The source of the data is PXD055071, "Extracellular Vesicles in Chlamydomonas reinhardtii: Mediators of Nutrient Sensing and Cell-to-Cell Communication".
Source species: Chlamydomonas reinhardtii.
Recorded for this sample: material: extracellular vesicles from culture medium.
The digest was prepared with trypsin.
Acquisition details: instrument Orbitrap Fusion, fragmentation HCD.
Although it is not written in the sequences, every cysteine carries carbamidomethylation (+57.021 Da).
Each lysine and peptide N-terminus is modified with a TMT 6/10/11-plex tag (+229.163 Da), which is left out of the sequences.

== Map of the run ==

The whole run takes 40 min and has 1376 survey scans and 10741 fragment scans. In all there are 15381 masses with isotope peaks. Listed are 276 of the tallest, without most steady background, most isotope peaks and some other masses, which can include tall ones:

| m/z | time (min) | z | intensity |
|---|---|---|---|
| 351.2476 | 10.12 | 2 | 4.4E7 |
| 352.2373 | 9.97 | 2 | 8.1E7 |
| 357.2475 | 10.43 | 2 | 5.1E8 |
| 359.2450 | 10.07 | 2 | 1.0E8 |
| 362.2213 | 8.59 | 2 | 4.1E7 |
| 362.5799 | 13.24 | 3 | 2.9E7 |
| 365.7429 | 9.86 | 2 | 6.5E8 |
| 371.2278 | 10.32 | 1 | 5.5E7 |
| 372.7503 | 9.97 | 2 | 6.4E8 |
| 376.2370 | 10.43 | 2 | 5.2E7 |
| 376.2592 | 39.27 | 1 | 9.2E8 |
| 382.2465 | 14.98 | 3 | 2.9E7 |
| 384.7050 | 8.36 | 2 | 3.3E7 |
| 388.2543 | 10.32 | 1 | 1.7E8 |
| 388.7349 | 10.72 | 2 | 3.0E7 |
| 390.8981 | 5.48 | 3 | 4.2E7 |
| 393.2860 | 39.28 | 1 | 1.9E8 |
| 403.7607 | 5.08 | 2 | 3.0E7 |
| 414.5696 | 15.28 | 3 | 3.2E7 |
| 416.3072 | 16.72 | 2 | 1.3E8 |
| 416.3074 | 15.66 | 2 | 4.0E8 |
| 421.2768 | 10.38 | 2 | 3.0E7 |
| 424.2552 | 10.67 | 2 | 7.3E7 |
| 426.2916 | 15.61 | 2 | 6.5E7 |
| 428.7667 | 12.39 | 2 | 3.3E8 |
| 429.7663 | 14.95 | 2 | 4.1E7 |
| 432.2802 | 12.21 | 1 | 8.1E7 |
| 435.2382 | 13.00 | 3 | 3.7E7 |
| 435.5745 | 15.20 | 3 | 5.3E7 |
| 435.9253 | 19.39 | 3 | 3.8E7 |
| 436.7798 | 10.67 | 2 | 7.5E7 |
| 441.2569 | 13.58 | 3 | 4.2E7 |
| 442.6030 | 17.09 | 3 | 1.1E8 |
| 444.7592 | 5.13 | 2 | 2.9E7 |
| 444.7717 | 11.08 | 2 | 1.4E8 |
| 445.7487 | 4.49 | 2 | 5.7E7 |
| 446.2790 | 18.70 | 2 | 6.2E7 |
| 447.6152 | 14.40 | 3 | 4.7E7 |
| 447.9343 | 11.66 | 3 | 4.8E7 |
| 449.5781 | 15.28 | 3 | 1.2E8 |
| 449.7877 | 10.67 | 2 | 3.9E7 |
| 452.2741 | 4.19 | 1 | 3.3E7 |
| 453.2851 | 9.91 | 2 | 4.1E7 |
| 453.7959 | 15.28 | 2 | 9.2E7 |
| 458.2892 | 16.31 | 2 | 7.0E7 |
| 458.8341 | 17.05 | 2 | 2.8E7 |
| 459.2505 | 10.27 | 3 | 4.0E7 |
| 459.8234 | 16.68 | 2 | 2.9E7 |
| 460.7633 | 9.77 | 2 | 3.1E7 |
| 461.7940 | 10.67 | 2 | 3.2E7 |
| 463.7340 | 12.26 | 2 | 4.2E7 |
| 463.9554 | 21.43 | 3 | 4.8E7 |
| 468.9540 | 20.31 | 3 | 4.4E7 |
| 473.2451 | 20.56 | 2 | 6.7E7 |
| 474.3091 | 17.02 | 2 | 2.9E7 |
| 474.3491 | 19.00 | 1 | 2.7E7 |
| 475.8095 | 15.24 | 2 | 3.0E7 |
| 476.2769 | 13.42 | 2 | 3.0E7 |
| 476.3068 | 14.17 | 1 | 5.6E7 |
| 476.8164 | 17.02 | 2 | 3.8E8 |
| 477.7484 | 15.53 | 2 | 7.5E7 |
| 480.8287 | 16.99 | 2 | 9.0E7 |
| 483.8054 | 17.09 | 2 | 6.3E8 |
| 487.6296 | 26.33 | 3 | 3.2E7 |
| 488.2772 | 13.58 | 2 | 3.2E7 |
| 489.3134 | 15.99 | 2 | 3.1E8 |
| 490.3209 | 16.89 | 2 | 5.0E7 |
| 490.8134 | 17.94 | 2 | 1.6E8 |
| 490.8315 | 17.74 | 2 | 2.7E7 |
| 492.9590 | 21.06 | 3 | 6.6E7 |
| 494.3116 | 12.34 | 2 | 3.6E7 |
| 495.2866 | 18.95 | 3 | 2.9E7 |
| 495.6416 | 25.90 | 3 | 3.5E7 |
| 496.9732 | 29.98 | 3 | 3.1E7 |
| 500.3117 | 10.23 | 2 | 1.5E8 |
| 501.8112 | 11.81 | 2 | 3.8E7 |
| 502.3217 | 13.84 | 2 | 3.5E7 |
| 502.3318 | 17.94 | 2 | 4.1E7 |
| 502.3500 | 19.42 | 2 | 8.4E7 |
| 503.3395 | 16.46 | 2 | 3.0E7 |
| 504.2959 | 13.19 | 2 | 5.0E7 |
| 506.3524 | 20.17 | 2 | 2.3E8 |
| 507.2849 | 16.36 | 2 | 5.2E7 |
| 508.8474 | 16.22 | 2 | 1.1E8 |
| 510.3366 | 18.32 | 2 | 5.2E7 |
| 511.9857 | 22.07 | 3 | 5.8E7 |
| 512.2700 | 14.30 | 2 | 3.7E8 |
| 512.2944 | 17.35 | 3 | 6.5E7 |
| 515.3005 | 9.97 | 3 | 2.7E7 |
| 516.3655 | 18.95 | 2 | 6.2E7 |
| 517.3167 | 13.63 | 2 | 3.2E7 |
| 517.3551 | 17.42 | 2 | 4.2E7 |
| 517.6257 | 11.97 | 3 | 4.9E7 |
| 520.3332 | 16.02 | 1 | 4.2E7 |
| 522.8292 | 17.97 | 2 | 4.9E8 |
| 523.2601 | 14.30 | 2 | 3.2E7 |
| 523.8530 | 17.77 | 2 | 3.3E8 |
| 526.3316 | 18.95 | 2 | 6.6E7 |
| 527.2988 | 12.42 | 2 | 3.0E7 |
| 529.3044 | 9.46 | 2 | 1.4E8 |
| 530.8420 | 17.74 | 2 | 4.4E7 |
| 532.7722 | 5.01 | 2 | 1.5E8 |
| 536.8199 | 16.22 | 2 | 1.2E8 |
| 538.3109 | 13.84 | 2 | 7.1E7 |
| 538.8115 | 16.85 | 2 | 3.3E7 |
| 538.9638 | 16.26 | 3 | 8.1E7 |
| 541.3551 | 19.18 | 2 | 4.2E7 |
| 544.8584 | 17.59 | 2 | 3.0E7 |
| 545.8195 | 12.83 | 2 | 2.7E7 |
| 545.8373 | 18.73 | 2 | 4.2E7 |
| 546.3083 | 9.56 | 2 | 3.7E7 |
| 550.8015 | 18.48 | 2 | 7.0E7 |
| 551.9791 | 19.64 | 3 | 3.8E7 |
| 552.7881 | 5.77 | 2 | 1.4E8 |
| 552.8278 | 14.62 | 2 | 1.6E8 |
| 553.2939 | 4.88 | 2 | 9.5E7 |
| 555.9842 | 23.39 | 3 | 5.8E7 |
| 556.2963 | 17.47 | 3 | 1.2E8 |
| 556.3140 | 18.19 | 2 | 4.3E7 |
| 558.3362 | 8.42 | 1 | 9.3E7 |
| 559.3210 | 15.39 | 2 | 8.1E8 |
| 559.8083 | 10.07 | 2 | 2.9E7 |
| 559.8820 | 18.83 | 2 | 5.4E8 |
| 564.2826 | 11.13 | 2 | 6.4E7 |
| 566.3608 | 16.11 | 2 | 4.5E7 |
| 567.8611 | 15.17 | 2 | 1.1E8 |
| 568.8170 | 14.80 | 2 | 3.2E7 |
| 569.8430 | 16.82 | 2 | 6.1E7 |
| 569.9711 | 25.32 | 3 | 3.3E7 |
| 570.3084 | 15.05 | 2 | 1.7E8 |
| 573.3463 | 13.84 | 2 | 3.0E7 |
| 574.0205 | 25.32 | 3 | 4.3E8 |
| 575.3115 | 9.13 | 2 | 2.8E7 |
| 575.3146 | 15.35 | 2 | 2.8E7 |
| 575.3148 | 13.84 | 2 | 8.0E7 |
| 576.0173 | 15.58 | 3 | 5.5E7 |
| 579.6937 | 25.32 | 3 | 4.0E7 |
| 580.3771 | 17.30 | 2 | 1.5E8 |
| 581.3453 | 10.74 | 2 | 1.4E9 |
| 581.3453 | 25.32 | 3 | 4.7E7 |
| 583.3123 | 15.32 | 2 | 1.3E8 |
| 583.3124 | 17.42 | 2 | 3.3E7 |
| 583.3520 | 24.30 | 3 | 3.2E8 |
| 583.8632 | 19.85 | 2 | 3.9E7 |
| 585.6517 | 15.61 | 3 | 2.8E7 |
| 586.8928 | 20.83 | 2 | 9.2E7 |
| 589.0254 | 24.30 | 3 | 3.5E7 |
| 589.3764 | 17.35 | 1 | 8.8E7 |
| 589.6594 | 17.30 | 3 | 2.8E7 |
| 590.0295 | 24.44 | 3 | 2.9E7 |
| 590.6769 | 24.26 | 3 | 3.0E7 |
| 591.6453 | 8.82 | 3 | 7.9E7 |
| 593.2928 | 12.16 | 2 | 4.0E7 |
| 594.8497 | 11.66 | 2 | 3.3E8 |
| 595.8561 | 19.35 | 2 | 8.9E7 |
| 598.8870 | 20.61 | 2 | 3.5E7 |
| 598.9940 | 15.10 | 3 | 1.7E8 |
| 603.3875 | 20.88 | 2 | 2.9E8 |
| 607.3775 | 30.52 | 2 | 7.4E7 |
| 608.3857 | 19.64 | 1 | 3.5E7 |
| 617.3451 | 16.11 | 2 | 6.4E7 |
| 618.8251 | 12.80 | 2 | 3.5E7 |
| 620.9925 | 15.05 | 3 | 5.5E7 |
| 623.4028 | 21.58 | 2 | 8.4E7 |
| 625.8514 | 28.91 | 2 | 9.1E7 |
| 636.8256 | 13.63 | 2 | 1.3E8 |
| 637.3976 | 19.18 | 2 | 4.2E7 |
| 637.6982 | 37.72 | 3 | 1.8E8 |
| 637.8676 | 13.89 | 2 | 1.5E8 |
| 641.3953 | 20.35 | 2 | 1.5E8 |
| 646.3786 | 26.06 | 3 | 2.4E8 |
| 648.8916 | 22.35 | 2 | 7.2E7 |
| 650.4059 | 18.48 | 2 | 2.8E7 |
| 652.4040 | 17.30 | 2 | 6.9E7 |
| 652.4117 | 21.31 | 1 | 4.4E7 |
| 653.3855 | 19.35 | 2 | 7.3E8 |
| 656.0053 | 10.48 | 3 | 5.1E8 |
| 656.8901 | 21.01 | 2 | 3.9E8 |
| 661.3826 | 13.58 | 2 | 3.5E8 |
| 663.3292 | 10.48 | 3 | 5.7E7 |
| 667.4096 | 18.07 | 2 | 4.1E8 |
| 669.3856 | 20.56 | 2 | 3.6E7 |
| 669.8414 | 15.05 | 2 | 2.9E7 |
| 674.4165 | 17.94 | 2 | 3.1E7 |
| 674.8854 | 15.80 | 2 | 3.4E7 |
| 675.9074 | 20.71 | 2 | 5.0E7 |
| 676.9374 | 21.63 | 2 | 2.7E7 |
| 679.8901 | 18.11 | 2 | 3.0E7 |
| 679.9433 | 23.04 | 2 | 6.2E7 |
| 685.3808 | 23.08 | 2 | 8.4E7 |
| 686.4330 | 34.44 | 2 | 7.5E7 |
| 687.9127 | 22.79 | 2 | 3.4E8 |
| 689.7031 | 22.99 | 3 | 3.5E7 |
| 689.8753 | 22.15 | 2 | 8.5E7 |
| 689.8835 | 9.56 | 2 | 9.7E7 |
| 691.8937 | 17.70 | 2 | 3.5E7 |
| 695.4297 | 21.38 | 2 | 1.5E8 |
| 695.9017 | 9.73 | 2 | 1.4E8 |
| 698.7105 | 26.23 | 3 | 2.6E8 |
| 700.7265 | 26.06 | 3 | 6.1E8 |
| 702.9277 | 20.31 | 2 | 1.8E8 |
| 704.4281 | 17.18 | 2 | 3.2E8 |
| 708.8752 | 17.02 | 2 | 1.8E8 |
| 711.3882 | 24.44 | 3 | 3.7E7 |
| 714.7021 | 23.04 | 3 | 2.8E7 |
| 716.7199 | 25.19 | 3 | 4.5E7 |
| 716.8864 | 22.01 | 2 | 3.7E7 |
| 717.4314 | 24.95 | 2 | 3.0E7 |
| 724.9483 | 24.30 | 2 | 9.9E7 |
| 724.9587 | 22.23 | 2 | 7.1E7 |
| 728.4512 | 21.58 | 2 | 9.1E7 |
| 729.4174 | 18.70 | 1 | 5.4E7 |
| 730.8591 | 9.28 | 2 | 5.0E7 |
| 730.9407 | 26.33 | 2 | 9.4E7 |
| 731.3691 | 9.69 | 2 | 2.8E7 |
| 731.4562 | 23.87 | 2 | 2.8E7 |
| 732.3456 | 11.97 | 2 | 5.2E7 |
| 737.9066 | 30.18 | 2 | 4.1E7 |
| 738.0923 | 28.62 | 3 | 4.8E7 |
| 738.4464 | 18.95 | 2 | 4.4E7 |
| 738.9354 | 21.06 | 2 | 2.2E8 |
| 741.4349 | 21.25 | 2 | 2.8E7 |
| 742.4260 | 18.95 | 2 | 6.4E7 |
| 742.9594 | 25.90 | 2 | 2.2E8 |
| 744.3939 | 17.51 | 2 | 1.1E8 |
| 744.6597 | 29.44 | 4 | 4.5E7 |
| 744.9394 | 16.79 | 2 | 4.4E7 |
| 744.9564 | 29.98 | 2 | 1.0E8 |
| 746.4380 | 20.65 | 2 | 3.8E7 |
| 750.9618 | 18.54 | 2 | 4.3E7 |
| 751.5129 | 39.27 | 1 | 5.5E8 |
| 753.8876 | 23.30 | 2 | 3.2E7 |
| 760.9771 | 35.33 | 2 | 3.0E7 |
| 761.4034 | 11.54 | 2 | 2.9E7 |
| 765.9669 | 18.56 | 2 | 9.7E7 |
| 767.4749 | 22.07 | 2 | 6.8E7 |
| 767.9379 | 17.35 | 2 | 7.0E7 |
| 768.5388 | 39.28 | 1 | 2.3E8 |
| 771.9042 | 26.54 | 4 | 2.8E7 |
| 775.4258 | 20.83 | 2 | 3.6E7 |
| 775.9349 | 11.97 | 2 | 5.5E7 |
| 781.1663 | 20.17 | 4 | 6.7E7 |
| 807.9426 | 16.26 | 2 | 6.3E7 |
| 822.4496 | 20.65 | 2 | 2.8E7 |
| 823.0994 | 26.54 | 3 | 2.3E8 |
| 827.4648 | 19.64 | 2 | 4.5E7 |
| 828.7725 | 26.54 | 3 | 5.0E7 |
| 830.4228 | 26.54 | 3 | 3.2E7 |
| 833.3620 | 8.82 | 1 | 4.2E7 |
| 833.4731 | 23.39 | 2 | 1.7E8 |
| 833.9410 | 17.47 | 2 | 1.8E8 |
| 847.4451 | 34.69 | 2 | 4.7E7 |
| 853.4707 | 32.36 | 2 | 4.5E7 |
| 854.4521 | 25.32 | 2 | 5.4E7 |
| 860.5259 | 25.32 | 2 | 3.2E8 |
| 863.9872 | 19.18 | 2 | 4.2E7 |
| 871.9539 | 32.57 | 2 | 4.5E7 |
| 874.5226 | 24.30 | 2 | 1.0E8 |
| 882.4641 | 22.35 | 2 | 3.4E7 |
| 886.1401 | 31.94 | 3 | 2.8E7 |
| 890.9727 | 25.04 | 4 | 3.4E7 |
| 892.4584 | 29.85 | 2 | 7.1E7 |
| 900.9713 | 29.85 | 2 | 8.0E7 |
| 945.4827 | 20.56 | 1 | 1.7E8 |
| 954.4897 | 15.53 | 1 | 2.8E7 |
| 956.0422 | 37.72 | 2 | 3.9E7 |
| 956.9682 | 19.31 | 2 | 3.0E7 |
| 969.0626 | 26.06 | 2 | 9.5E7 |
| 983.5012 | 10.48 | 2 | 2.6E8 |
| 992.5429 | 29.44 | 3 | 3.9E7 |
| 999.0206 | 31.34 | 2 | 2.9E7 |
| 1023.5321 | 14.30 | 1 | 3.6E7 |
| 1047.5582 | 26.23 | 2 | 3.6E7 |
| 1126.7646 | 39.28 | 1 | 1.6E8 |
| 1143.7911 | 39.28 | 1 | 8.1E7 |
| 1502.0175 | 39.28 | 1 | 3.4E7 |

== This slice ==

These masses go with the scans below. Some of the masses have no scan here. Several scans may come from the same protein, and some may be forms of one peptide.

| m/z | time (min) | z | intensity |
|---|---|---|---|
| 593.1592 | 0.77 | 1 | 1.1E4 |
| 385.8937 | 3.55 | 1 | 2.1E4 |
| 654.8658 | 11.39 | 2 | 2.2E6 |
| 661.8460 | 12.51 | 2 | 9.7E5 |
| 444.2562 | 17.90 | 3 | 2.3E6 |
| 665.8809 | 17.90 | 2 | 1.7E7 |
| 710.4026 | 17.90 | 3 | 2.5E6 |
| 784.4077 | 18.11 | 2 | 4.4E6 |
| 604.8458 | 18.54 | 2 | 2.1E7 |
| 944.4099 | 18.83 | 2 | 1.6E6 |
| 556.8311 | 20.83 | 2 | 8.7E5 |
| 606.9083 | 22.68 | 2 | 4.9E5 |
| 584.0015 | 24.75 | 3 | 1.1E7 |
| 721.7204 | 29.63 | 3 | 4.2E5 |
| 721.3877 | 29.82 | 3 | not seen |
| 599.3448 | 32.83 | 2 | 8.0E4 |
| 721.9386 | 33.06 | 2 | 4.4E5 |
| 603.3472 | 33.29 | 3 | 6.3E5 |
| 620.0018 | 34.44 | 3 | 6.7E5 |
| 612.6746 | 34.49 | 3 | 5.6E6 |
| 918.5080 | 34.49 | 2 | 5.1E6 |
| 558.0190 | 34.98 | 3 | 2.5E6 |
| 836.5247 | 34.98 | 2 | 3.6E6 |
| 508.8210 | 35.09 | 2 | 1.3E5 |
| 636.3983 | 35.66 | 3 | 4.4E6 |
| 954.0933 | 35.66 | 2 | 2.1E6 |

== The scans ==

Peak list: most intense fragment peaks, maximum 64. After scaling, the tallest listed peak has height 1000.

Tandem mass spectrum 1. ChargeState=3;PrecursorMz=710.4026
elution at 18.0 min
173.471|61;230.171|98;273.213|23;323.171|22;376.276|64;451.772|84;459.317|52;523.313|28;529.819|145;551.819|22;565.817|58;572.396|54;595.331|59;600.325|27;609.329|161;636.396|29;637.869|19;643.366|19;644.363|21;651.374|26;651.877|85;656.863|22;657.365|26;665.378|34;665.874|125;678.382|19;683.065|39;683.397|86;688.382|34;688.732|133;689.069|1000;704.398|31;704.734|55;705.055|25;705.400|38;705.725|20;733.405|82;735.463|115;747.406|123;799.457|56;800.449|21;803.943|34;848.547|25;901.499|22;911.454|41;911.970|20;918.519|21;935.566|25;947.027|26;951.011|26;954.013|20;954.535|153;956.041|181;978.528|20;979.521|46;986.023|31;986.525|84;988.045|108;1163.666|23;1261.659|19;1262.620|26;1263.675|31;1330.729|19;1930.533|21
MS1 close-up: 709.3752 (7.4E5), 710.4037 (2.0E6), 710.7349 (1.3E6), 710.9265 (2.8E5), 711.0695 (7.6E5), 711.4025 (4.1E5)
Suggested sequence: AEKDNNSIYLM(ox)K (prob. 0.99)
Identified fragments: y1 at 376.276; y2 at 523.313; y3 at 636.396; y4 at 799.457; b4 2+ at 451.772; b6 2+ at 565.817; b7 2+ at 609.329; b8 at 1330.729; b8 2+ at 665.874; b9 2+ at 747.406; b10 2+ at 803.943; y2-CH4SO at 459.317; y3-CH4SO at 572.396; y4-CH4SO at 735.463; y5-CH4SO at 848.547; y8-CH4SO at 1163.666; b7-H2O 2+ at 600.325; b8-H2O 2+ at 656.863; b8-NH3 2+ at 657.365; a1 at 273.213; precursor-CH4SO 3+ at 689.069; precursor-H2O 3+ at 704.398; precursor-NH3 3+ at 704.734; intact tag at 230.171

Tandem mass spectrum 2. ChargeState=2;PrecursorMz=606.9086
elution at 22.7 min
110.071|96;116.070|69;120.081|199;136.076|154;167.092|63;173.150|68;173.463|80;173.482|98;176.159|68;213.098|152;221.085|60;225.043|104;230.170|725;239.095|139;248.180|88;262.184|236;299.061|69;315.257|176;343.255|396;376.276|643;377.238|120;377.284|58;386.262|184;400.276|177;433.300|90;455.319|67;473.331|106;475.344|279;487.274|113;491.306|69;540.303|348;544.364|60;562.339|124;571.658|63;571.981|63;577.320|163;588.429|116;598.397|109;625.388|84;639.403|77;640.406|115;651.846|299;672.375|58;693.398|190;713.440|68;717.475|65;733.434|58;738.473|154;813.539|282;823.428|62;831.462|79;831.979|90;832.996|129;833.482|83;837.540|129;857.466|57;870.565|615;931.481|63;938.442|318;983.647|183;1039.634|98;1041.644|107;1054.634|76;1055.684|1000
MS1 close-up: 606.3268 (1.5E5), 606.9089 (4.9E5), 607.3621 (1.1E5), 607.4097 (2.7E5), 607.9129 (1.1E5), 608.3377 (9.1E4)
Suggested sequence: LGPQLVK (prob. 0.60)
Identified fragments: y1 at 376.276; y2 at 475.344; y3 at 588.429; y5 at 813.539; y6 at 870.565; b1 at 343.255; b2 at 400.276; b4 at 625.388; b5 at 738.473; b6 at 837.540; a1 at 315.257; precursor-NH3 2+ at 598.397; intact tag at 230.170

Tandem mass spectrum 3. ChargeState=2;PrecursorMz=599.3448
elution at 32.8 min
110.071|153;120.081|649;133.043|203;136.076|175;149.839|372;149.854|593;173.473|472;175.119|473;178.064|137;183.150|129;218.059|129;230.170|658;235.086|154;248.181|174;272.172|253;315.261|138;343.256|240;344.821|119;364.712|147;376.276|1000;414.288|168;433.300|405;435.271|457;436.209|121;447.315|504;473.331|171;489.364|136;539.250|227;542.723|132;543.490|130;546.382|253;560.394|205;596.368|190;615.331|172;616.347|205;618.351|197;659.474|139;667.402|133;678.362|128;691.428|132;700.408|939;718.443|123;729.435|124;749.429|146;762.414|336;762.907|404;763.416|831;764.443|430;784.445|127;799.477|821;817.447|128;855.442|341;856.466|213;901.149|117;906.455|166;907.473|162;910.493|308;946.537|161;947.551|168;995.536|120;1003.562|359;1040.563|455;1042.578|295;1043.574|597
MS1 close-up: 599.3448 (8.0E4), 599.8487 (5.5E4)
Suggested sequence: IAFSDFLR (prob. 0.95)
Identified fragments: y1 at 175.119; y3 at 435.271; y7 at 855.442; b1 at 343.256; b2 at 414.288; b5 at 763.416; b6 at 910.493; a1 at 315.261; immonium F at 120.081; intact tag at 230.170

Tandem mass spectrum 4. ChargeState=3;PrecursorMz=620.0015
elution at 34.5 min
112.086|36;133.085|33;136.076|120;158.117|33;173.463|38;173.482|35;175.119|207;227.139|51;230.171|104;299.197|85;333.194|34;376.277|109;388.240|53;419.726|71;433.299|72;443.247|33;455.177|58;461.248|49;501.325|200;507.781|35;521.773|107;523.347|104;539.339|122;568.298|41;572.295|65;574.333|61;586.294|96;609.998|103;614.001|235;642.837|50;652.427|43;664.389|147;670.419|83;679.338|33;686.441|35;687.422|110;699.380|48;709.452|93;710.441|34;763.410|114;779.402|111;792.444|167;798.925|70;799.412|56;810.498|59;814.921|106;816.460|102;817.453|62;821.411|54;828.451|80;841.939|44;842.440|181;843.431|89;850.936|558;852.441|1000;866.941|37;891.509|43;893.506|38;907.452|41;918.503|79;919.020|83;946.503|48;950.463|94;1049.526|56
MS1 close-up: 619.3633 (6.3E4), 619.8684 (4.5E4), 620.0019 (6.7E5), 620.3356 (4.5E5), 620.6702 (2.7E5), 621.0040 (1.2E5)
Suggested sequence: ASIYQVEELIQASR, carrying a sodium ion in place of a proton (+21.982 Da) at an undetermined site (prob. 0.90)
Identified fragments: y1 at 175.119; y3 at 333.194; y4 at 461.248; y5 at 574.333; y6 at 687.422; y7 at 816.460; y11 2+ at 679.338; y13 2+ at 779.402; b2 at 388.240; b3 at 501.325; b4 at 664.389; b5 at 792.444; b6 at 891.509; y8-NH3 at 950.463; y9-NH3 at 1049.526; precursor-H2O 3+ at 614.001; immonium R-NH3 at 112.086; immonium Y at 136.076; intact tag at 230.171

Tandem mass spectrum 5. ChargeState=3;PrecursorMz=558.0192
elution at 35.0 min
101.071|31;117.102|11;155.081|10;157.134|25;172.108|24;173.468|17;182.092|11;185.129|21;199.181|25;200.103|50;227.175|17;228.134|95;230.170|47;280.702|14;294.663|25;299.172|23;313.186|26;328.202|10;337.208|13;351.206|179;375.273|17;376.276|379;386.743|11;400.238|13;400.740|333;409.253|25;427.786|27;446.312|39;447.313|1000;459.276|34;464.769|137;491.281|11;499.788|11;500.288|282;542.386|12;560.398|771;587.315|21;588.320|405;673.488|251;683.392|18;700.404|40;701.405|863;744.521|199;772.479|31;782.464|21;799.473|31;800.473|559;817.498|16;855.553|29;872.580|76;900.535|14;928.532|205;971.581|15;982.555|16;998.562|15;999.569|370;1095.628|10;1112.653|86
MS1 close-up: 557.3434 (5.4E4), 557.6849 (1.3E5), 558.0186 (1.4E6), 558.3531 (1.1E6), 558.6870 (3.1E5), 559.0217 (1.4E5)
Suggested sequence: TQELVQALLAK (prob. 0.99)
Identified fragments: y1 at 376.276; y2 at 447.313; y3 at 560.398; y3 2+ at 280.702; y4 at 673.488; y5 at 744.521; y6 at 872.580; b2 at 459.276; b3 at 588.320; b4 at 701.405; b5 at 800.473; b6 at 928.532; b7 at 999.569; b8 at 1112.653; y3-H2O at 542.386; y6-NH3 at 855.553; b4-H2O at 683.392; b5-H2O at 782.464; b8-NH3 at 1095.628; a5 at 772.479; a6 at 900.535; a7 at 971.581; int. AL-CO at 157.134; int. QA-CO at 172.108; int. AL at 185.129; int. LL-CO at 199.181; int. QA at 200.103; int. LL at 227.175; int. VQ at 228.134; int. VQA at 299.172; int. QAL at 313.186; immonium Q at 101.071; intact tag at 230.170

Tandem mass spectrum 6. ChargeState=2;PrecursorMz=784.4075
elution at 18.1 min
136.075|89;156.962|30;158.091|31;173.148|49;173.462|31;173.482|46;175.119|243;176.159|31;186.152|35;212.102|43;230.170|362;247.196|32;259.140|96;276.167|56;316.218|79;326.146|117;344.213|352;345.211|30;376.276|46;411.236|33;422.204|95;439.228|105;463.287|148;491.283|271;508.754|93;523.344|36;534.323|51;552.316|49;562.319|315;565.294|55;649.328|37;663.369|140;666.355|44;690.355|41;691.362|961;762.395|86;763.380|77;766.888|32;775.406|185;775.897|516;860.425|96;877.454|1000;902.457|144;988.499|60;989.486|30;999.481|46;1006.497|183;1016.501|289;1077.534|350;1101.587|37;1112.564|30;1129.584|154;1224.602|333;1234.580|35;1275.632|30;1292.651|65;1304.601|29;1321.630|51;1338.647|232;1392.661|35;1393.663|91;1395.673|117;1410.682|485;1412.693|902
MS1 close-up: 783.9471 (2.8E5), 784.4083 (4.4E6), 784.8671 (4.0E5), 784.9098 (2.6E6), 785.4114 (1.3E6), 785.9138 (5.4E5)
Suggested sequence: NFAEPNNLYTR (prob. 0.99)
Identified fragments: y1 at 175.119; y2 at 276.167; y3 at 439.228; y4 at 552.316; y5 at 666.355; y7 at 877.454; y8 at 1006.497; y9 at 1077.534; y10 at 1224.602; b1 at 344.213; b2 at 491.283; b3 at 562.319; b4 at 691.362; b6 at 902.457; b7 at 1016.501; b8 at 1129.584; b9 at 1292.651; y1-NH3 at 158.091; y2-NH3 at 259.140; y3-NH3 at 422.204; y5-NH3 at 649.328; y6-H2O at 762.395; y6-NH3 at 763.380; y7-NH3 at 860.425; b7-NH3 at 999.481; b8-NH3 at 1112.564; b9-NH3 at 1275.632; a1 at 316.218; a2 at 463.287; a3 at 534.323; a4 at 663.369; a7 at 988.499; a8 at 1101.587; precursor-H2O 2+ at 775.406; precursor-NH3 2+ at 775.897; int. PN at 212.102; int. PNN at 326.146; immonium Y at 136.075; intact tag at 230.170

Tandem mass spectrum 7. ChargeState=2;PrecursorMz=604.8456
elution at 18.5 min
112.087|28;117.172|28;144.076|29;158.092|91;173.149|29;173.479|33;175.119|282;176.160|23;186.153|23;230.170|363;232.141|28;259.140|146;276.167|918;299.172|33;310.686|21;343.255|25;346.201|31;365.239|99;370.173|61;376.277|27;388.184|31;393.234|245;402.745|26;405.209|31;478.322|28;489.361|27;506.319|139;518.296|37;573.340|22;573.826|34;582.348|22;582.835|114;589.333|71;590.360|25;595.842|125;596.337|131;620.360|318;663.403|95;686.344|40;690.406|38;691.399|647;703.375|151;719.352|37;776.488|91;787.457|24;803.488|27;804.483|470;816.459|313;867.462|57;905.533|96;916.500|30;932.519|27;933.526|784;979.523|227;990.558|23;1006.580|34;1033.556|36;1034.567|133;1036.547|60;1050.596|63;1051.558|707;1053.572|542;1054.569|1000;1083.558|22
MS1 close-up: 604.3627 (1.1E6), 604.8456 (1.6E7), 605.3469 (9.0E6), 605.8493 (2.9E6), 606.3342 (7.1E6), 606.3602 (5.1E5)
Suggested sequence: YLNAIETR (prob. 0.99)
Identified fragments: y1 at 175.119; y2 at 276.167; y3 at 405.209; y4 at 518.296; y5 at 589.333; y6 at 703.375; y7 at 816.459; b1 at 393.234; b2 at 506.319; b3 at 620.360; b4 at 691.399; b5 at 804.483; b6 at 933.526; b7 at 1034.567; y1-NH3 at 158.092; y2-NH3 at 259.140; y3-NH3 at 388.184; y6-NH3 at 686.344; b5-NH3 at 787.457; b6-NH3 at 916.500; a1 at 365.239; a2 at 478.322; a4 at 663.403; a5 at 776.488; a6 at 905.533; a7 at 1006.580; precursor-H2O 2+ at 595.842; precursor-NH3 2+ at 596.337; int. LNA at 299.172; immonium R-NH3 at 112.087; intact tag at 230.170

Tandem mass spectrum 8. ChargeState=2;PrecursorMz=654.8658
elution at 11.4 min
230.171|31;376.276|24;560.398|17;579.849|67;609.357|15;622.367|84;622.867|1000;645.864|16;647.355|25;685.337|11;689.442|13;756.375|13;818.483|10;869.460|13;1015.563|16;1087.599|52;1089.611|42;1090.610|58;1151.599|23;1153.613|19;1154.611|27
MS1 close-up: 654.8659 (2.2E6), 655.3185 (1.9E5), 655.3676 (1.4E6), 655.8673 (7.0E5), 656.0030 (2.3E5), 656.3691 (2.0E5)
Suggested sequence: GGM(ox)EEALK (prob. 0.90)
Identified fragments: y1 at 376.276; y3 at 560.398; y4 at 689.442; y5 at 818.483; b5-CH4SO at 685.337; b6-CH4SO at 756.375; b7-CH4SO at 869.460; precursor-CH4SO 2+ at 622.867; precursor-H2O 2+ at 645.864; intact tag at 230.171

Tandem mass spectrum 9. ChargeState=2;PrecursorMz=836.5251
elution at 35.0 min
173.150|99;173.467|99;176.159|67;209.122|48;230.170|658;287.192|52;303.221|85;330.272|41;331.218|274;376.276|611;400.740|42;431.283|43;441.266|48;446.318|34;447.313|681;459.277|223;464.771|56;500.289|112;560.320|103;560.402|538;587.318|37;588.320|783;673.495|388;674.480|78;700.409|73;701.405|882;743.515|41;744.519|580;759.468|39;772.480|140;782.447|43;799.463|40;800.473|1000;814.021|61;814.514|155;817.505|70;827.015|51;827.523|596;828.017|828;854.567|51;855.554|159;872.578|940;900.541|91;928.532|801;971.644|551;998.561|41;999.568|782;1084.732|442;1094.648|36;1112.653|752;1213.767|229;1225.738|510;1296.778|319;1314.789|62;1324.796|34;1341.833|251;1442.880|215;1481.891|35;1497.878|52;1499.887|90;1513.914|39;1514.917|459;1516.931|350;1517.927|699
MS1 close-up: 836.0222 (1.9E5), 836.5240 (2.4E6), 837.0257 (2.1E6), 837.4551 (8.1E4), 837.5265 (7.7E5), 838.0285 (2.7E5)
Same neutral mass as scan 5, at another charge and at about the same time. Recurring here: scan 5's b6, b7, b8, y1, y2, y3, y5 and y6.
Suggested sequence: TQELVQALLAK (prob. 0.99)
Identified fragments: y1 at 376.276; y2 at 447.313; y3 at 560.402; y5 at 744.519; y6 at 872.578; y7 at 971.644; y8 at 1084.732; y9 at 1213.767; y10 at 1341.833; b1 at 331.218; b2 at 459.277; b3 at 588.320; b4 at 701.405; b5 at 800.473; b6 at 928.532; b7 at 999.568; b8 at 1112.653; b9 at 1225.738; b10 at 1296.778; y6-NH3 at 855.554; y10-NH3 at 1324.796; b2-H2O at 441.266; b8-H2O at 1094.648; a1 at 303.221; a2 at 431.283; a3 at 560.320; a5 at 772.480; a6 at 900.541; precursor-H2O 2+ at 827.523; precursor-NH3 2+ at 828.017; intact tag at 230.170

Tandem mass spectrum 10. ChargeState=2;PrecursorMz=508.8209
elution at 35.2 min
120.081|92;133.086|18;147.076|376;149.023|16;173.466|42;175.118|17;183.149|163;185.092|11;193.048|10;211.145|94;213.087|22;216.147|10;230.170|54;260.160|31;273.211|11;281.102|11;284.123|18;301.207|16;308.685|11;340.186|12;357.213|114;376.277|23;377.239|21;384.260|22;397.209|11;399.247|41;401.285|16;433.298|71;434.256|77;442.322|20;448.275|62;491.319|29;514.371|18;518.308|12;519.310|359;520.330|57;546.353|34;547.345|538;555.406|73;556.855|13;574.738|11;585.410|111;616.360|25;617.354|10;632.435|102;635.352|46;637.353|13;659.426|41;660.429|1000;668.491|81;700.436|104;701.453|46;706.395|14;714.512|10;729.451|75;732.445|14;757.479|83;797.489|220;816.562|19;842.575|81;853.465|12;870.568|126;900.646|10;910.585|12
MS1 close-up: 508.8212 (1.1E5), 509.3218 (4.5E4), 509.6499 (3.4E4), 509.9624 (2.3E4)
Suggested sequence: FGLLPIQ (prob. 0.95)
Identified fragments: y1 at 147.076; y2 at 260.160; y3 at 357.213; b1 at 377.239; b2 at 434.256; b3 at 547.345; b4 at 660.429; b5 at 757.479; b6 at 870.568; y3-NH3 at 340.186; a4 at 632.435; a6 at 842.575; int. LP-CO at 183.149; int. LP at 211.145; immonium F at 120.081; intact tag at 230.170

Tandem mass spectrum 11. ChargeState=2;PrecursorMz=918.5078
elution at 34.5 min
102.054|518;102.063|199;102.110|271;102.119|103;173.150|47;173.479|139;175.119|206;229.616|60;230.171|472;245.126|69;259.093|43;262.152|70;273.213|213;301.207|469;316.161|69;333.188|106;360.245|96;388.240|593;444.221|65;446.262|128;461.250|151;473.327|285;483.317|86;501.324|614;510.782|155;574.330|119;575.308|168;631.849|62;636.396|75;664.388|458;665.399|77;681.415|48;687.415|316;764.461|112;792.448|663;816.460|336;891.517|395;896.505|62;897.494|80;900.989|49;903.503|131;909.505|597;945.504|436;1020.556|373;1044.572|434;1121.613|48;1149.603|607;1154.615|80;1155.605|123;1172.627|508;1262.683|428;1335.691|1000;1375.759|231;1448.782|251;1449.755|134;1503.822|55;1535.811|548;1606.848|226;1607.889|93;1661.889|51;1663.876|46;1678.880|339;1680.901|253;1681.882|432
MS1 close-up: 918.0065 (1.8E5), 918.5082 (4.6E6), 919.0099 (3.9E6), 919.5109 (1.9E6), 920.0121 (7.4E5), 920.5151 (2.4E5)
Compared with scan 4, this peptide measures about 21.98 Da lighter. Recurring here: scan 4's b5, b6, y1, y3, y4, y5, y6 and y7.
Suggested sequence: ASIYQVEELIQASR (prob. 0.99)
Identified fragments: y1 at 175.119; y2 at 262.152; y3 at 333.188; y4 at 461.250; y5 at 574.330; y6 at 687.415; y7 at 816.460; y8 at 945.504; y9 at 1044.572; y10 at 1172.627; y11 at 1335.691; y12 at 1448.782; y13 at 1535.811; b1 at 301.207; b2 at 388.240; b3 at 501.324; b4 at 664.388; b5 at 792.448; b6 at 891.517; b7 at 1020.556; b8 at 1149.603; b9 at 1262.683; b10 at 1375.759; b11 at 1503.822; b13 at 1661.889; y2-NH3 at 245.126; y3-NH3 at 316.161; y4-NH3 at 444.221; y10-H2O at 1154.615; y10-NH3 at 1155.605; b3-H2O at 483.317; a1 at 273.213; a2 at 360.245; a3 at 473.327; a4 at 636.396; a8 at 1121.613; precursor-H2O 2+ at 909.505; int. EE at 259.093; immonium E at 102.054; intact tag at 230.171

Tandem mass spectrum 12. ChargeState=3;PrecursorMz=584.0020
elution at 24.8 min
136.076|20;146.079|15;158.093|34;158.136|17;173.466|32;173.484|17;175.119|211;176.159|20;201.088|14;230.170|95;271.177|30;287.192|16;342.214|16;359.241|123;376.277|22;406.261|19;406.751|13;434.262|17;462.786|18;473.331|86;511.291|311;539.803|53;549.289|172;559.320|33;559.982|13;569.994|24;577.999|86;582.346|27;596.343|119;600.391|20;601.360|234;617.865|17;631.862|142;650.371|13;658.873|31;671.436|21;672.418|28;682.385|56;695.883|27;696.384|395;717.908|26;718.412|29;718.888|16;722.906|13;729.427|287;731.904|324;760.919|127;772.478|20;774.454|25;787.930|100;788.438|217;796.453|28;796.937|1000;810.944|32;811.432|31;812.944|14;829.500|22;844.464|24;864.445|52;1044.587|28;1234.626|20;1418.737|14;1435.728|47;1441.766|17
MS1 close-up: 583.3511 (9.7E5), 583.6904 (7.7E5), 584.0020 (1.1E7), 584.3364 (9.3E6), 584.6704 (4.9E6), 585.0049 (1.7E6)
Suggested sequence: GFDKDGLAEALR (prob. 0.99)
Identified fragments: y1 at 175.119; y3 at 359.241; y5 at 559.320; y7 at 729.427; y9 2+ at 601.360; y10 2+ at 658.873; b1 at 287.192; b2 at 434.262; b3 at 549.289; b5 2+ at 511.291; b6 2+ at 539.803; b7 2+ at 596.343; b8 2+ at 631.862; b9 2+ at 696.384; b10 2+ at 731.904; b11 2+ at 788.438; y1-NH3 at 158.093; y2-NH3 at 271.177; y3-NH3 at 342.214; precursor-H2O 3+ at 577.999; int. AE at 201.088; intact tag at 230.170

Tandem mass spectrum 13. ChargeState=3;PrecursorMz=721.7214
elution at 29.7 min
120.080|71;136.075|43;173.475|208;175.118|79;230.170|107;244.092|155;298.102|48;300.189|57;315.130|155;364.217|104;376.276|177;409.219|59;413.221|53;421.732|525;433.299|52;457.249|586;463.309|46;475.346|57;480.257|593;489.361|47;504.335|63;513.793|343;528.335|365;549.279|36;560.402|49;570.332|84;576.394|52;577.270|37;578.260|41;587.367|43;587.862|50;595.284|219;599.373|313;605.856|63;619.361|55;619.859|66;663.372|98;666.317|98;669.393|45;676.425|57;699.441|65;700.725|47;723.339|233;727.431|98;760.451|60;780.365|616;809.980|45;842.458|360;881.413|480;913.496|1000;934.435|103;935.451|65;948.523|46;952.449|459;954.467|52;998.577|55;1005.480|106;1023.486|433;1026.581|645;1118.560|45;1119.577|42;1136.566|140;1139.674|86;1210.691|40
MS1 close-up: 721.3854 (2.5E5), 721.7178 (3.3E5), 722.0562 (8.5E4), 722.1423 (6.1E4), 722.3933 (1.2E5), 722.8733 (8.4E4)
Suggested sequence: NLAAQDALLAATGGAN(deam)ASFR picked at isotope +1 (prob. 0.90)
Identified fragments: y1 at 175.118; y3 at 409.219; y4 at 480.257; y5 at 595.284; y6 at 666.317; y7 at 723.339; y8 at 780.365; y9 at 881.413; y10 at 952.449; y11 at 1023.486; y12 at 1136.566; b3 at 528.335; b4 at 599.373; b5 at 727.431; b6 at 842.458; b7 at 913.496; b8 at 1026.581; b9 at 1139.674; b10 at 1210.691; y5-H2O at 577.270; y5-NH3 at 578.260; y10-H2O at 934.435; y11-H2O at 1005.480; y12-H2O at 1118.560; a5 at 699.441; int. QD at 244.092; int. AQD at 315.130; immonium F at 120.080; intact tag at 230.170

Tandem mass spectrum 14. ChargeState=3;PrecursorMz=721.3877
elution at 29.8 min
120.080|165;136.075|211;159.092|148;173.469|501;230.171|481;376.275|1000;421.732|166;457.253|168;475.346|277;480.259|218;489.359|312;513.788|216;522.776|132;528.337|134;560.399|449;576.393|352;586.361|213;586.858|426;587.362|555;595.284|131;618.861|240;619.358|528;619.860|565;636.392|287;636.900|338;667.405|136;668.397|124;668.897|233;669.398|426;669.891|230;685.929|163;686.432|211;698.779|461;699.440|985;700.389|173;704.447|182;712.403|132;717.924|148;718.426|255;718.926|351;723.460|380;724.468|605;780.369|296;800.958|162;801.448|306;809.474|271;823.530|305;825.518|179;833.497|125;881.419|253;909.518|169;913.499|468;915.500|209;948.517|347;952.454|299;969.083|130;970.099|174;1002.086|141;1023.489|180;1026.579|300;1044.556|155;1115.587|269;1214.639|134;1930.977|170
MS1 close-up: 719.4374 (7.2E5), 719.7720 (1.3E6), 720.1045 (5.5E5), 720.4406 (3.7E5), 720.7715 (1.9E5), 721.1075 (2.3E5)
Suggested sequence: NLAAQDALLAATGGAN(deam)ASFR (prob. 0.90)
Identified fragments: y4 at 480.259; y5 at 595.284; y8 at 780.369; y9 at 881.419; y10 at 952.454; y11 at 1023.489; b3 at 528.337; b7 at 913.499; b8 at 1026.579; immonium F at 120.080; intact tag at 230.171

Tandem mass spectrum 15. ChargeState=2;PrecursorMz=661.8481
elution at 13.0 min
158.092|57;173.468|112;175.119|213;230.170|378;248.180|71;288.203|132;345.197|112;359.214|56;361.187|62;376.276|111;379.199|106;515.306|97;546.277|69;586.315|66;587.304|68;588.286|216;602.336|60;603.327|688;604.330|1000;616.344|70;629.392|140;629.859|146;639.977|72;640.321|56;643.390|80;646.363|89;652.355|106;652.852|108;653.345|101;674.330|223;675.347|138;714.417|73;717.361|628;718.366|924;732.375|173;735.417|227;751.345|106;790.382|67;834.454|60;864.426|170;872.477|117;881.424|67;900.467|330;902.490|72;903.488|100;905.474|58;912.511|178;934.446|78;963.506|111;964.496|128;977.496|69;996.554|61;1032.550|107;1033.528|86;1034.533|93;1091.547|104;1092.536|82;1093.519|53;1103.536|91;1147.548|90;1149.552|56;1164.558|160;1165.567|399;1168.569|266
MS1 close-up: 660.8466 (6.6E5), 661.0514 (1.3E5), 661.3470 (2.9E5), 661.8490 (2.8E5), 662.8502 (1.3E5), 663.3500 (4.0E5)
Suggested sequence: ENDYIVAGGR (prob. 0.95)
Identified fragments: y1 at 175.119; y7 at 735.417; y9 at 964.496; b1 at 359.214; b3 at 588.286; b4 at 751.345; b5 at 864.426; b6 at 963.506; b7 at 1034.533; b8 at 1091.547; y1-NH3 at 158.092; precursor-H2O 2+ at 652.852; precursor-NH3 2+ at 653.345; intact tag at 230.170

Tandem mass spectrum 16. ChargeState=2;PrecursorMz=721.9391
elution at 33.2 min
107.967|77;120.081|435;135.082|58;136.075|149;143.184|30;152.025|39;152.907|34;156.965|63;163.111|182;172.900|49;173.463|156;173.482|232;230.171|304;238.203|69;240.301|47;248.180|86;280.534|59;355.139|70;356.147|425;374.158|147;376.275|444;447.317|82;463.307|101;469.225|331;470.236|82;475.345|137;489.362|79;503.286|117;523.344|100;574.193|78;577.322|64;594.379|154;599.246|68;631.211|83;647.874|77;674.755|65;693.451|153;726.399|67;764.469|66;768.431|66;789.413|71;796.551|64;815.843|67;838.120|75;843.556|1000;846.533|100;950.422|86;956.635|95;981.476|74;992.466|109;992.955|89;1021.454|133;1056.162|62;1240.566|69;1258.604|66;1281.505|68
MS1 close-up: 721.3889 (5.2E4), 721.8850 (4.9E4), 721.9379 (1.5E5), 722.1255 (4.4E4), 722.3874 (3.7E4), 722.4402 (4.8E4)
Suggested sequence: unidentified

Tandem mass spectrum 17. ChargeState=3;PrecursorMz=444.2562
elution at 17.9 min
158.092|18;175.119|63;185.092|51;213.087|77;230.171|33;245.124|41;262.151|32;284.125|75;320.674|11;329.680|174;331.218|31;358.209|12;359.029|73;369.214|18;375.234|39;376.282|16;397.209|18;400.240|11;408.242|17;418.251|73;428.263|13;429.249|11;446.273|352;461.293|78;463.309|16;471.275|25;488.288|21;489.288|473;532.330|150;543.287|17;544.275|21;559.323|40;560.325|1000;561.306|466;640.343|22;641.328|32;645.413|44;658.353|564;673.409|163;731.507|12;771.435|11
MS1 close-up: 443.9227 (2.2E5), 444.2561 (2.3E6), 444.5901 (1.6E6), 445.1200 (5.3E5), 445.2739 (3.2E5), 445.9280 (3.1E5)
Suggested sequence: TSAALPDALSR (prob. 0.99)
Identified fragments: y1 at 175.119; y2 at 262.151; y3 at 375.234; y4 at 446.273; y6 at 658.353; y6 2+ at 329.680; y7 at 771.435; b1 at 331.218; b2 at 418.251; b3 at 489.288; b4 at 560.325; b5 at 673.409; y1-NH3 at 158.092; y2-NH3 at 245.124; y3-NH3 at 358.209; y4-H2O at 428.263; y4-NH3 at 429.249; y5-H2O at 543.287; y5-NH3 at 544.275; y6-H2O at 640.343; y6-NH3 at 641.328; y6-H2O 2+ at 320.674; b2-H2O at 400.240; b3-H2O at 471.275; a3 at 461.293; a4 at 532.330; a5 at 645.413; int. PD-CO at 185.092; int. PD at 213.087; int. PDA at 284.125; int. ALPD at 397.209; intact tag at 230.171

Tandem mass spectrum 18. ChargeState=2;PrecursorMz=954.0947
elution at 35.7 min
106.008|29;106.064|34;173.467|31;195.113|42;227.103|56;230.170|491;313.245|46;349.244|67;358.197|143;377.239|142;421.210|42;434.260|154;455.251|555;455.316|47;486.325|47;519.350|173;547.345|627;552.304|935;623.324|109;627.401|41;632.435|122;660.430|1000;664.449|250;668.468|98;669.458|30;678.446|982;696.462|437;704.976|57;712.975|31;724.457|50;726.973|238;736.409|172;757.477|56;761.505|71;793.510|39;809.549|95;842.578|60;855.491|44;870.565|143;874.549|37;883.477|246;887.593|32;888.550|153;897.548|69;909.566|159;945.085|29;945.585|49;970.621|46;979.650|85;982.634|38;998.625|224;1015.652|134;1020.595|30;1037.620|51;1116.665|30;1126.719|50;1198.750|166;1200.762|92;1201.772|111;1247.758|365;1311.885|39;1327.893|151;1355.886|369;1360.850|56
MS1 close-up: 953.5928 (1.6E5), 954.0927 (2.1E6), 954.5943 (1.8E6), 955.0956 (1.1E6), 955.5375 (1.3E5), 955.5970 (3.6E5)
Relative to scan 10, this peptide measures about 890.55 Da heavier. Shared peaks include that scan's b1, b2, b3, b4, b5 and b6. Shifted by that mass: that scan's y1 to 1037.620 (y7 here), y3 to 1247.758 (y9 here).
Suggested sequence: FGLLPIQKPPPEL (prob. 0.99)
Identified fragments: y3 at 358.197; y4 at 455.251; y5 at 552.304; y6 at 909.566; y7 at 1037.620; y9 at 1247.758; y10 at 1360.850; b1 at 377.239; b2 at 434.260; b3 at 547.345; b4 at 660.430; b5 at 757.477; b6 at 870.565; b7 at 998.625; b8 at 1355.886; b8 2+ at 678.446; b9 2+ at 726.973; b12 2+ at 888.550; y7-NH3 at 1020.595; a1 at 349.244; a3 at 519.350; a4 at 632.435; a8 at 1327.893; precursor-H2O 2+ at 945.085; precursor-NH3 2+ at 945.585; int. PP at 195.113; int. PE at 227.103; int. PPPE at 421.210; int. KP at 455.316; int. QK at 486.325; int. PIQK at 696.462; int. PIQKP at 793.510; intact tag at 230.170

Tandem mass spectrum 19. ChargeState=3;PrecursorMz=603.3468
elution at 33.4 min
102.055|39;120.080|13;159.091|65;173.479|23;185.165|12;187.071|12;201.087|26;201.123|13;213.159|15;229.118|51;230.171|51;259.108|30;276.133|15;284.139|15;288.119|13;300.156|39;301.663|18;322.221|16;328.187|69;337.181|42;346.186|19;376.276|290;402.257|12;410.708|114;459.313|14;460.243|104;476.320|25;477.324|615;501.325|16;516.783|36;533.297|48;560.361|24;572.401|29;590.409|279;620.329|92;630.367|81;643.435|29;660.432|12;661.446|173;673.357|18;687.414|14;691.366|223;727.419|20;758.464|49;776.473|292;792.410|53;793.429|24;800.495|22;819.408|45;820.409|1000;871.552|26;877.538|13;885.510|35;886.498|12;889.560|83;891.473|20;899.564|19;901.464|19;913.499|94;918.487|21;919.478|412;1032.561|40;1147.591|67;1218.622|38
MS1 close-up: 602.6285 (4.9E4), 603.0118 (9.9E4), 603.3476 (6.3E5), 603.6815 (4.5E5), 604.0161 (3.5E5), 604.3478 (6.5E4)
Suggested sequence: ATMSAEVLDALTK (prob. 0.99)
Identified fragments: y1 at 376.276; y2 at 477.324; y3 at 590.409; y4 at 661.446; y5 at 776.473; y6 at 889.560; b2 at 402.257; b3 at 533.297; b4 at 620.329; b5 at 691.366; b6 at 820.409; b7 at 919.478; b8 at 1032.561; b9 at 1147.591; b10 at 1218.622; y2-H2O at 459.313; y3-H2O at 572.401; y4-H2O at 643.435; y4-H2O 2+ at 322.221; y5-H2O at 758.464; y6-H2O at 871.552; b5-H2O at 673.357; b7-H2O at 901.464; a6 at 792.410; int. VL-CO at 185.165; int. DA at 187.071; int. AE at 201.087; int. EV-CO at 201.123; int. VL at 213.159; int. EV at 229.118; int. SAE at 288.119; int. AEV at 300.156; int. VLD at 328.187; immonium E at 102.055; intact tag at 230.171

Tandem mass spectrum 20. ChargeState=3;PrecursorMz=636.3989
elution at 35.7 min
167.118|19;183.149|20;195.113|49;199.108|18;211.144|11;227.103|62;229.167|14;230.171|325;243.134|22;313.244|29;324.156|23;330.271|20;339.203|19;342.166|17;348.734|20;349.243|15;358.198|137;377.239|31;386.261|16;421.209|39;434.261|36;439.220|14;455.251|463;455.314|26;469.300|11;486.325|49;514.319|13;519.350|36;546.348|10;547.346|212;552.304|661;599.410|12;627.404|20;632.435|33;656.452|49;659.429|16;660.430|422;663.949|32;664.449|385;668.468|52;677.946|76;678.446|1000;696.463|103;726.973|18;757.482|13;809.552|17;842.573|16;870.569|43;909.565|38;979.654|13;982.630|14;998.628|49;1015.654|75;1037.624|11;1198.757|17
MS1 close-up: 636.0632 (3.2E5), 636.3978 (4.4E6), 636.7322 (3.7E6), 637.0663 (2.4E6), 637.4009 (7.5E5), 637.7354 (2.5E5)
The same neutral mass as scan 18, in a different charge state and at about the same time. Recurring here: that scan's b7, b8 2+, b9 2+, y3, y4, y5, y6 and y7.
Suggested sequence: FGLLPIQKPPPEL (prob. 0.99)
Identified fragments: y3 at 358.198; y4 at 455.251; y5 at 552.304; y6 at 909.565; y7 at 1037.624; b1 at 377.239; b2 at 434.261; b3 at 547.346; b4 at 660.430; b5 at 757.482; b6 at 870.569; b7 at 998.628; b8 2+ at 678.446; b9 2+ at 726.973; y2-H2O at 243.134; a1 at 349.243; a3 at 519.350; a4 at 632.435; a6 at 842.573; int. PP-CO at 167.118; int. LP-CO at 183.149; int. PP at 195.113; int. PE-CO at 199.108; int. LP at 211.144; int. PE at 227.103; int. PPE at 324.156; int. PIQ at 339.203; int. PPPE at 421.209; int. QK at 486.325; int. IQK at 599.410; int. PIQK at 696.463; intact tag at 230.171

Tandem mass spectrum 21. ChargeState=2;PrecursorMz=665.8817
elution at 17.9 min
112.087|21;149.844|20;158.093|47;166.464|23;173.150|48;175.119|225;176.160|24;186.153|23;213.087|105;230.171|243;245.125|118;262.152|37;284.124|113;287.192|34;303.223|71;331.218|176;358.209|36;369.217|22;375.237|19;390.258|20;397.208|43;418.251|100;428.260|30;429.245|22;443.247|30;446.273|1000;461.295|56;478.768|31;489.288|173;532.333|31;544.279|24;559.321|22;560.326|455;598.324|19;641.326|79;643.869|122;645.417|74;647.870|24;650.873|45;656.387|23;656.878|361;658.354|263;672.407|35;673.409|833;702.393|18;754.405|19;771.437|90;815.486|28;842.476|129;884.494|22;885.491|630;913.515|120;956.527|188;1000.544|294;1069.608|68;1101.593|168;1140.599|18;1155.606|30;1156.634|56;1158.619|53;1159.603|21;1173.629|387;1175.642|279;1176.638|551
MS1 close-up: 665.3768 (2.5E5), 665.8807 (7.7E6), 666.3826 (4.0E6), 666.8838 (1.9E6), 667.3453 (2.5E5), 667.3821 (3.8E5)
Same neutral mass as scan 17, in a different charge state and at about the same time. Shared peaks include scan 17's b4, b5, y1, y2, y3, y4, y6 and y7.
Suggested sequence: TSAALPDALSR (prob. 0.99)
Identified fragments: y1 at 175.119; y2 at 262.152; y3 at 375.237; y4 at 446.273; y6 at 658.354; y7 at 771.437; y8 at 842.476; y9 at 913.515; y10 at 1000.544; b1 at 331.218; b2 at 418.251; b3 at 489.288; b4 at 560.326; b5 at 673.409; b7 at 885.491; b8 at 956.527; b9 at 1069.608; b10 at 1156.634; y1-NH3 at 158.093; y2-NH3 at 245.125; y3-NH3 at 358.209; y4-H2O at 428.260; y4-NH3 at 429.245; y5-NH3 at 544.279; y6-NH3 at 641.326; y7-NH3 at 754.405; a1 at 303.223; a2 at 390.258; a3 at 461.295; a4 at 532.333; a5 at 645.417; precursor-H2O 2+ at 656.878; int. PD at 213.087; int. PDA at 284.124; int. ALPD at 397.208; immonium R-NH3 at 112.087; intact tag at 230.171

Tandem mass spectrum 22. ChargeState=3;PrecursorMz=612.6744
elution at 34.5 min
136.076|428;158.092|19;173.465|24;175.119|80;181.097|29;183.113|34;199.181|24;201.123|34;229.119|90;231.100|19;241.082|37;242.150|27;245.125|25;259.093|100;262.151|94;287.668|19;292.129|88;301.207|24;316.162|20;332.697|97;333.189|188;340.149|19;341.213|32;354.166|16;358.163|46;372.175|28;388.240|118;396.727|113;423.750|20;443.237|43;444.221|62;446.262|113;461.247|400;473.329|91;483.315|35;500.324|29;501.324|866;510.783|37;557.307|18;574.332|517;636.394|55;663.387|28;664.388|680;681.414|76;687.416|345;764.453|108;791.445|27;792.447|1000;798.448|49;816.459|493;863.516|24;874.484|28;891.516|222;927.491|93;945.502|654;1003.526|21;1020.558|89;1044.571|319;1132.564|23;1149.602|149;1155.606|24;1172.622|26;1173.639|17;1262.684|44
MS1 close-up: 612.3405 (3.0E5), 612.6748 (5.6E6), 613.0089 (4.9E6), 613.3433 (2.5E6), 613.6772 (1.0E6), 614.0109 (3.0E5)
The same neutral mass as scan 11, in a different charge state and at about the same time. Recurring here: that scan's y3, y4, y5, y6, y7, y8, y9 and y10.
Suggested sequence: ASIYQVEELIQASR (prob. 0.99)
Identified fragments: y1 at 175.119; y2 at 262.151; y3 at 333.189; y4 at 461.247; y5 at 574.332; y5 2+ at 287.668; y6 at 687.416; y7 at 816.459; y8 at 945.502; y9 at 1044.571; y10 at 1172.622; b1 at 301.207; b2 at 388.240; b3 at 501.324; b4 at 664.388; b5 at 792.447; b6 at 891.516; b7 at 1020.558; b8 at 1149.602; b9 at 1262.684; y1-NH3 at 158.092; y2-NH3 at 245.125; y3-NH3 at 316.162; y4-H2O at 443.237; y4-NH3 at 444.221; y5-NH3 at 557.307; y7-H2O at 798.448; y8-H2O at 927.491; y10-NH3 at 1155.606; b3-H2O at 483.315; b6-NH3 at 874.484; b7-NH3 at 1003.526; b8-NH3 at 1132.564; a3 at 473.329; a4 at 636.394; a5 at 764.453; a6 at 863.516; int. SI-H2O at 183.113; int. SI at 201.123; int. VE at 229.119; int. EE-CO at 231.100; int. EE-H2O at 241.082; int. IQ at 242.150; int. EE at 259.093; int. YQ at 292.129; int. VEE-H2O at 340.149; int. EEL-H2O at 354.166; int. VEE at 358.163; int. EEL at 372.175; immonium Y at 136.076

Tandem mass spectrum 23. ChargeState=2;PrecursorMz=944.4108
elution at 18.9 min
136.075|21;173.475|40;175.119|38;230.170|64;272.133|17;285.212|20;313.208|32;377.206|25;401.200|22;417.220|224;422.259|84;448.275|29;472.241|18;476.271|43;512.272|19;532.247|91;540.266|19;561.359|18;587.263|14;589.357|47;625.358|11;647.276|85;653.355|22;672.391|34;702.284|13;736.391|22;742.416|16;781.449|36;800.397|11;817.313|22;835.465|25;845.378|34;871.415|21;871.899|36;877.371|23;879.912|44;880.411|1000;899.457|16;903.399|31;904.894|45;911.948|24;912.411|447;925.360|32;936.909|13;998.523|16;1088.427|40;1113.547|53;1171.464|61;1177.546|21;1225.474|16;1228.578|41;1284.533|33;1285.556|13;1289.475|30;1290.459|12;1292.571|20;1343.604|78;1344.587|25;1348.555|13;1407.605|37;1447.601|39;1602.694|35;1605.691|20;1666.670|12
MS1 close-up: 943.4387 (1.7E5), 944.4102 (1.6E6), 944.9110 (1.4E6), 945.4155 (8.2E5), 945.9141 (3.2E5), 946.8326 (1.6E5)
Suggested sequence: M(ox)YLM(ox)YYDDDAGNR (prob. 0.99)
Identified fragments: y1 at 175.119; y4 at 417.220; y5 at 532.247; y6 at 647.276; y8 at 925.360; y9 at 1088.427; y11 at 1348.555; b1 at 377.206; b2 at 540.266; b3 at 653.355; b4 at 800.397; y2-NH3 at 272.133; y10-CH4SO at 1171.464; b2-CH4SO at 476.271; b3-CH4SO at 589.357; b4-CH4SO at 736.391; b5-CH4SO at 899.457; b7-CH4SO at 1177.546; b8-CH4SO at 1292.571; b9-CH4SO at 1407.605; a2 at 512.272; a3 at 625.358; precursor-CH4SO 2+ at 912.411; immonium Y at 136.075; intact tag at 230.170

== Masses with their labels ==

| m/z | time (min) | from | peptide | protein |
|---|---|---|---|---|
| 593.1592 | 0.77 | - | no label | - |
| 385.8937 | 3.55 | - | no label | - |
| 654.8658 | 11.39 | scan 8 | GGM(ox)EEALK | BRO1 domain-containing protein (A0A2K3E4X9) |
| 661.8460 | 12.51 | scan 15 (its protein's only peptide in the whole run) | ENDYIVAGGR | BPL/LPL catalytic domain-containing protein (A0A2K3E884) (rests on one peptide) |
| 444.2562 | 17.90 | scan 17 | TSAALPDALSR | BRO1 domain-containing protein (A0A2K3E4X9) |
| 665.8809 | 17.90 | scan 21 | TSAALPDALSR | BRO1 domain-containing protein (A0A2K3E4X9) |
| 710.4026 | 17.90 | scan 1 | AEKDNNSIYLM(ox)K | BRO1 domain-containing protein (A0A2K3E4X9) |
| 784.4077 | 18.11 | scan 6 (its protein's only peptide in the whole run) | NFAEPNNLYTR | FAP9 (rests on one peptide) |
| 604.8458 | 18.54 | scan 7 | YLNAIETR | BRO1 domain-containing protein (A0A2K3E4X9) |
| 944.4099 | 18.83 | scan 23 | M(ox)YLM(ox)YYDDDAGNR | Nucleolar protein 10 (A8J8A6) |
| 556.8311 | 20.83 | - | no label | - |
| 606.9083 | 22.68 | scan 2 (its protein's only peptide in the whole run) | LGPQLVK (uncertain) | Multicopper oxidase (A0A2K3D4U3), if the peptide is right (rests on one peptide) |
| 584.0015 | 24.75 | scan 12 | GFDKDGLAEALR | Malate dehydrogenase, mitochondrial (Q42686) |
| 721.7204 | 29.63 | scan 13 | NLAAQDALLAATGGAN(deam)ASFR picked at isotope +1 | BRO1 domain-containing protein (A0A2K3E4X9) |
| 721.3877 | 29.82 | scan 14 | NLAAQDALLAATGGAN(deam)ASFR | BRO1 domain-containing protein (A0A2K3E4X9) |
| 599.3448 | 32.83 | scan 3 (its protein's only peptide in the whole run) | IAFSDFLR | Dynein axonemal heavy chain 7 (A0A2K3DSC5) (rests on one peptide) |
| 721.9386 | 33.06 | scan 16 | no label | - |
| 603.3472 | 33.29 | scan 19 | ATMSAEVLDALTK | Malate dehydrogenase, mitochondrial (Q42686) |
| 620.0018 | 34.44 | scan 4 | ASIYQVEELIQASR plus a sodium ion in place of a proton (+21.982 Da), site not determined | BRO1 domain-containing protein (A0A2K3E4X9) |
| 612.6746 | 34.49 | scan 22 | ASIYQVEELIQASR | BRO1 domain-containing protein (A0A2K3E4X9) |
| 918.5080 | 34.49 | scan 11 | ASIYQVEELIQASR | BRO1 domain-containing protein (A0A2K3E4X9) |
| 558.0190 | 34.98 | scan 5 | TQELVQALLAK | BRO1 domain-containing protein (A0A2K3E4X9) |
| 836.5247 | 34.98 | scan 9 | TQELVQALLAK | BRO1 domain-containing protein (A0A2K3E4X9) |
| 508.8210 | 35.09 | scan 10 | FGLLPIQ | Nucleolar protein 10 (A8J8A6) |
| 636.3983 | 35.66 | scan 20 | FGLLPIQKPPPEL | Nucleolar protein 10 (A8J8A6) |
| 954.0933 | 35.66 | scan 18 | FGLLPIQKPPPEL | Nucleolar protein 10 (A8J8A6) |

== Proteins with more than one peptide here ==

- Scans 1, 4, 5, 7, 8, 9, 11, 13, 14, 17, 21 and 22: 7 peptides of BRO1 domain-containing protein (CHLRE_01g004350v5, A0A2K3E4X9). These scans cover residues 76-83, 250-263, 306-328, 417-427, 577-584 and 625-644 of its 893 residues.
- Scans 10, 18, 20 and 23: 3 peptides of Nucleolar protein 10 (CHLRE_05g237700v5, A8J8A6). These scans cover residues 1-13 and 52-64 of its 64 residues.
- Scans 12 and 19: 2 peptides of Malate dehydrogenase, mitochondrial (Q42686). These scans cover residues 117-128 and 253-265 of its 373 residues.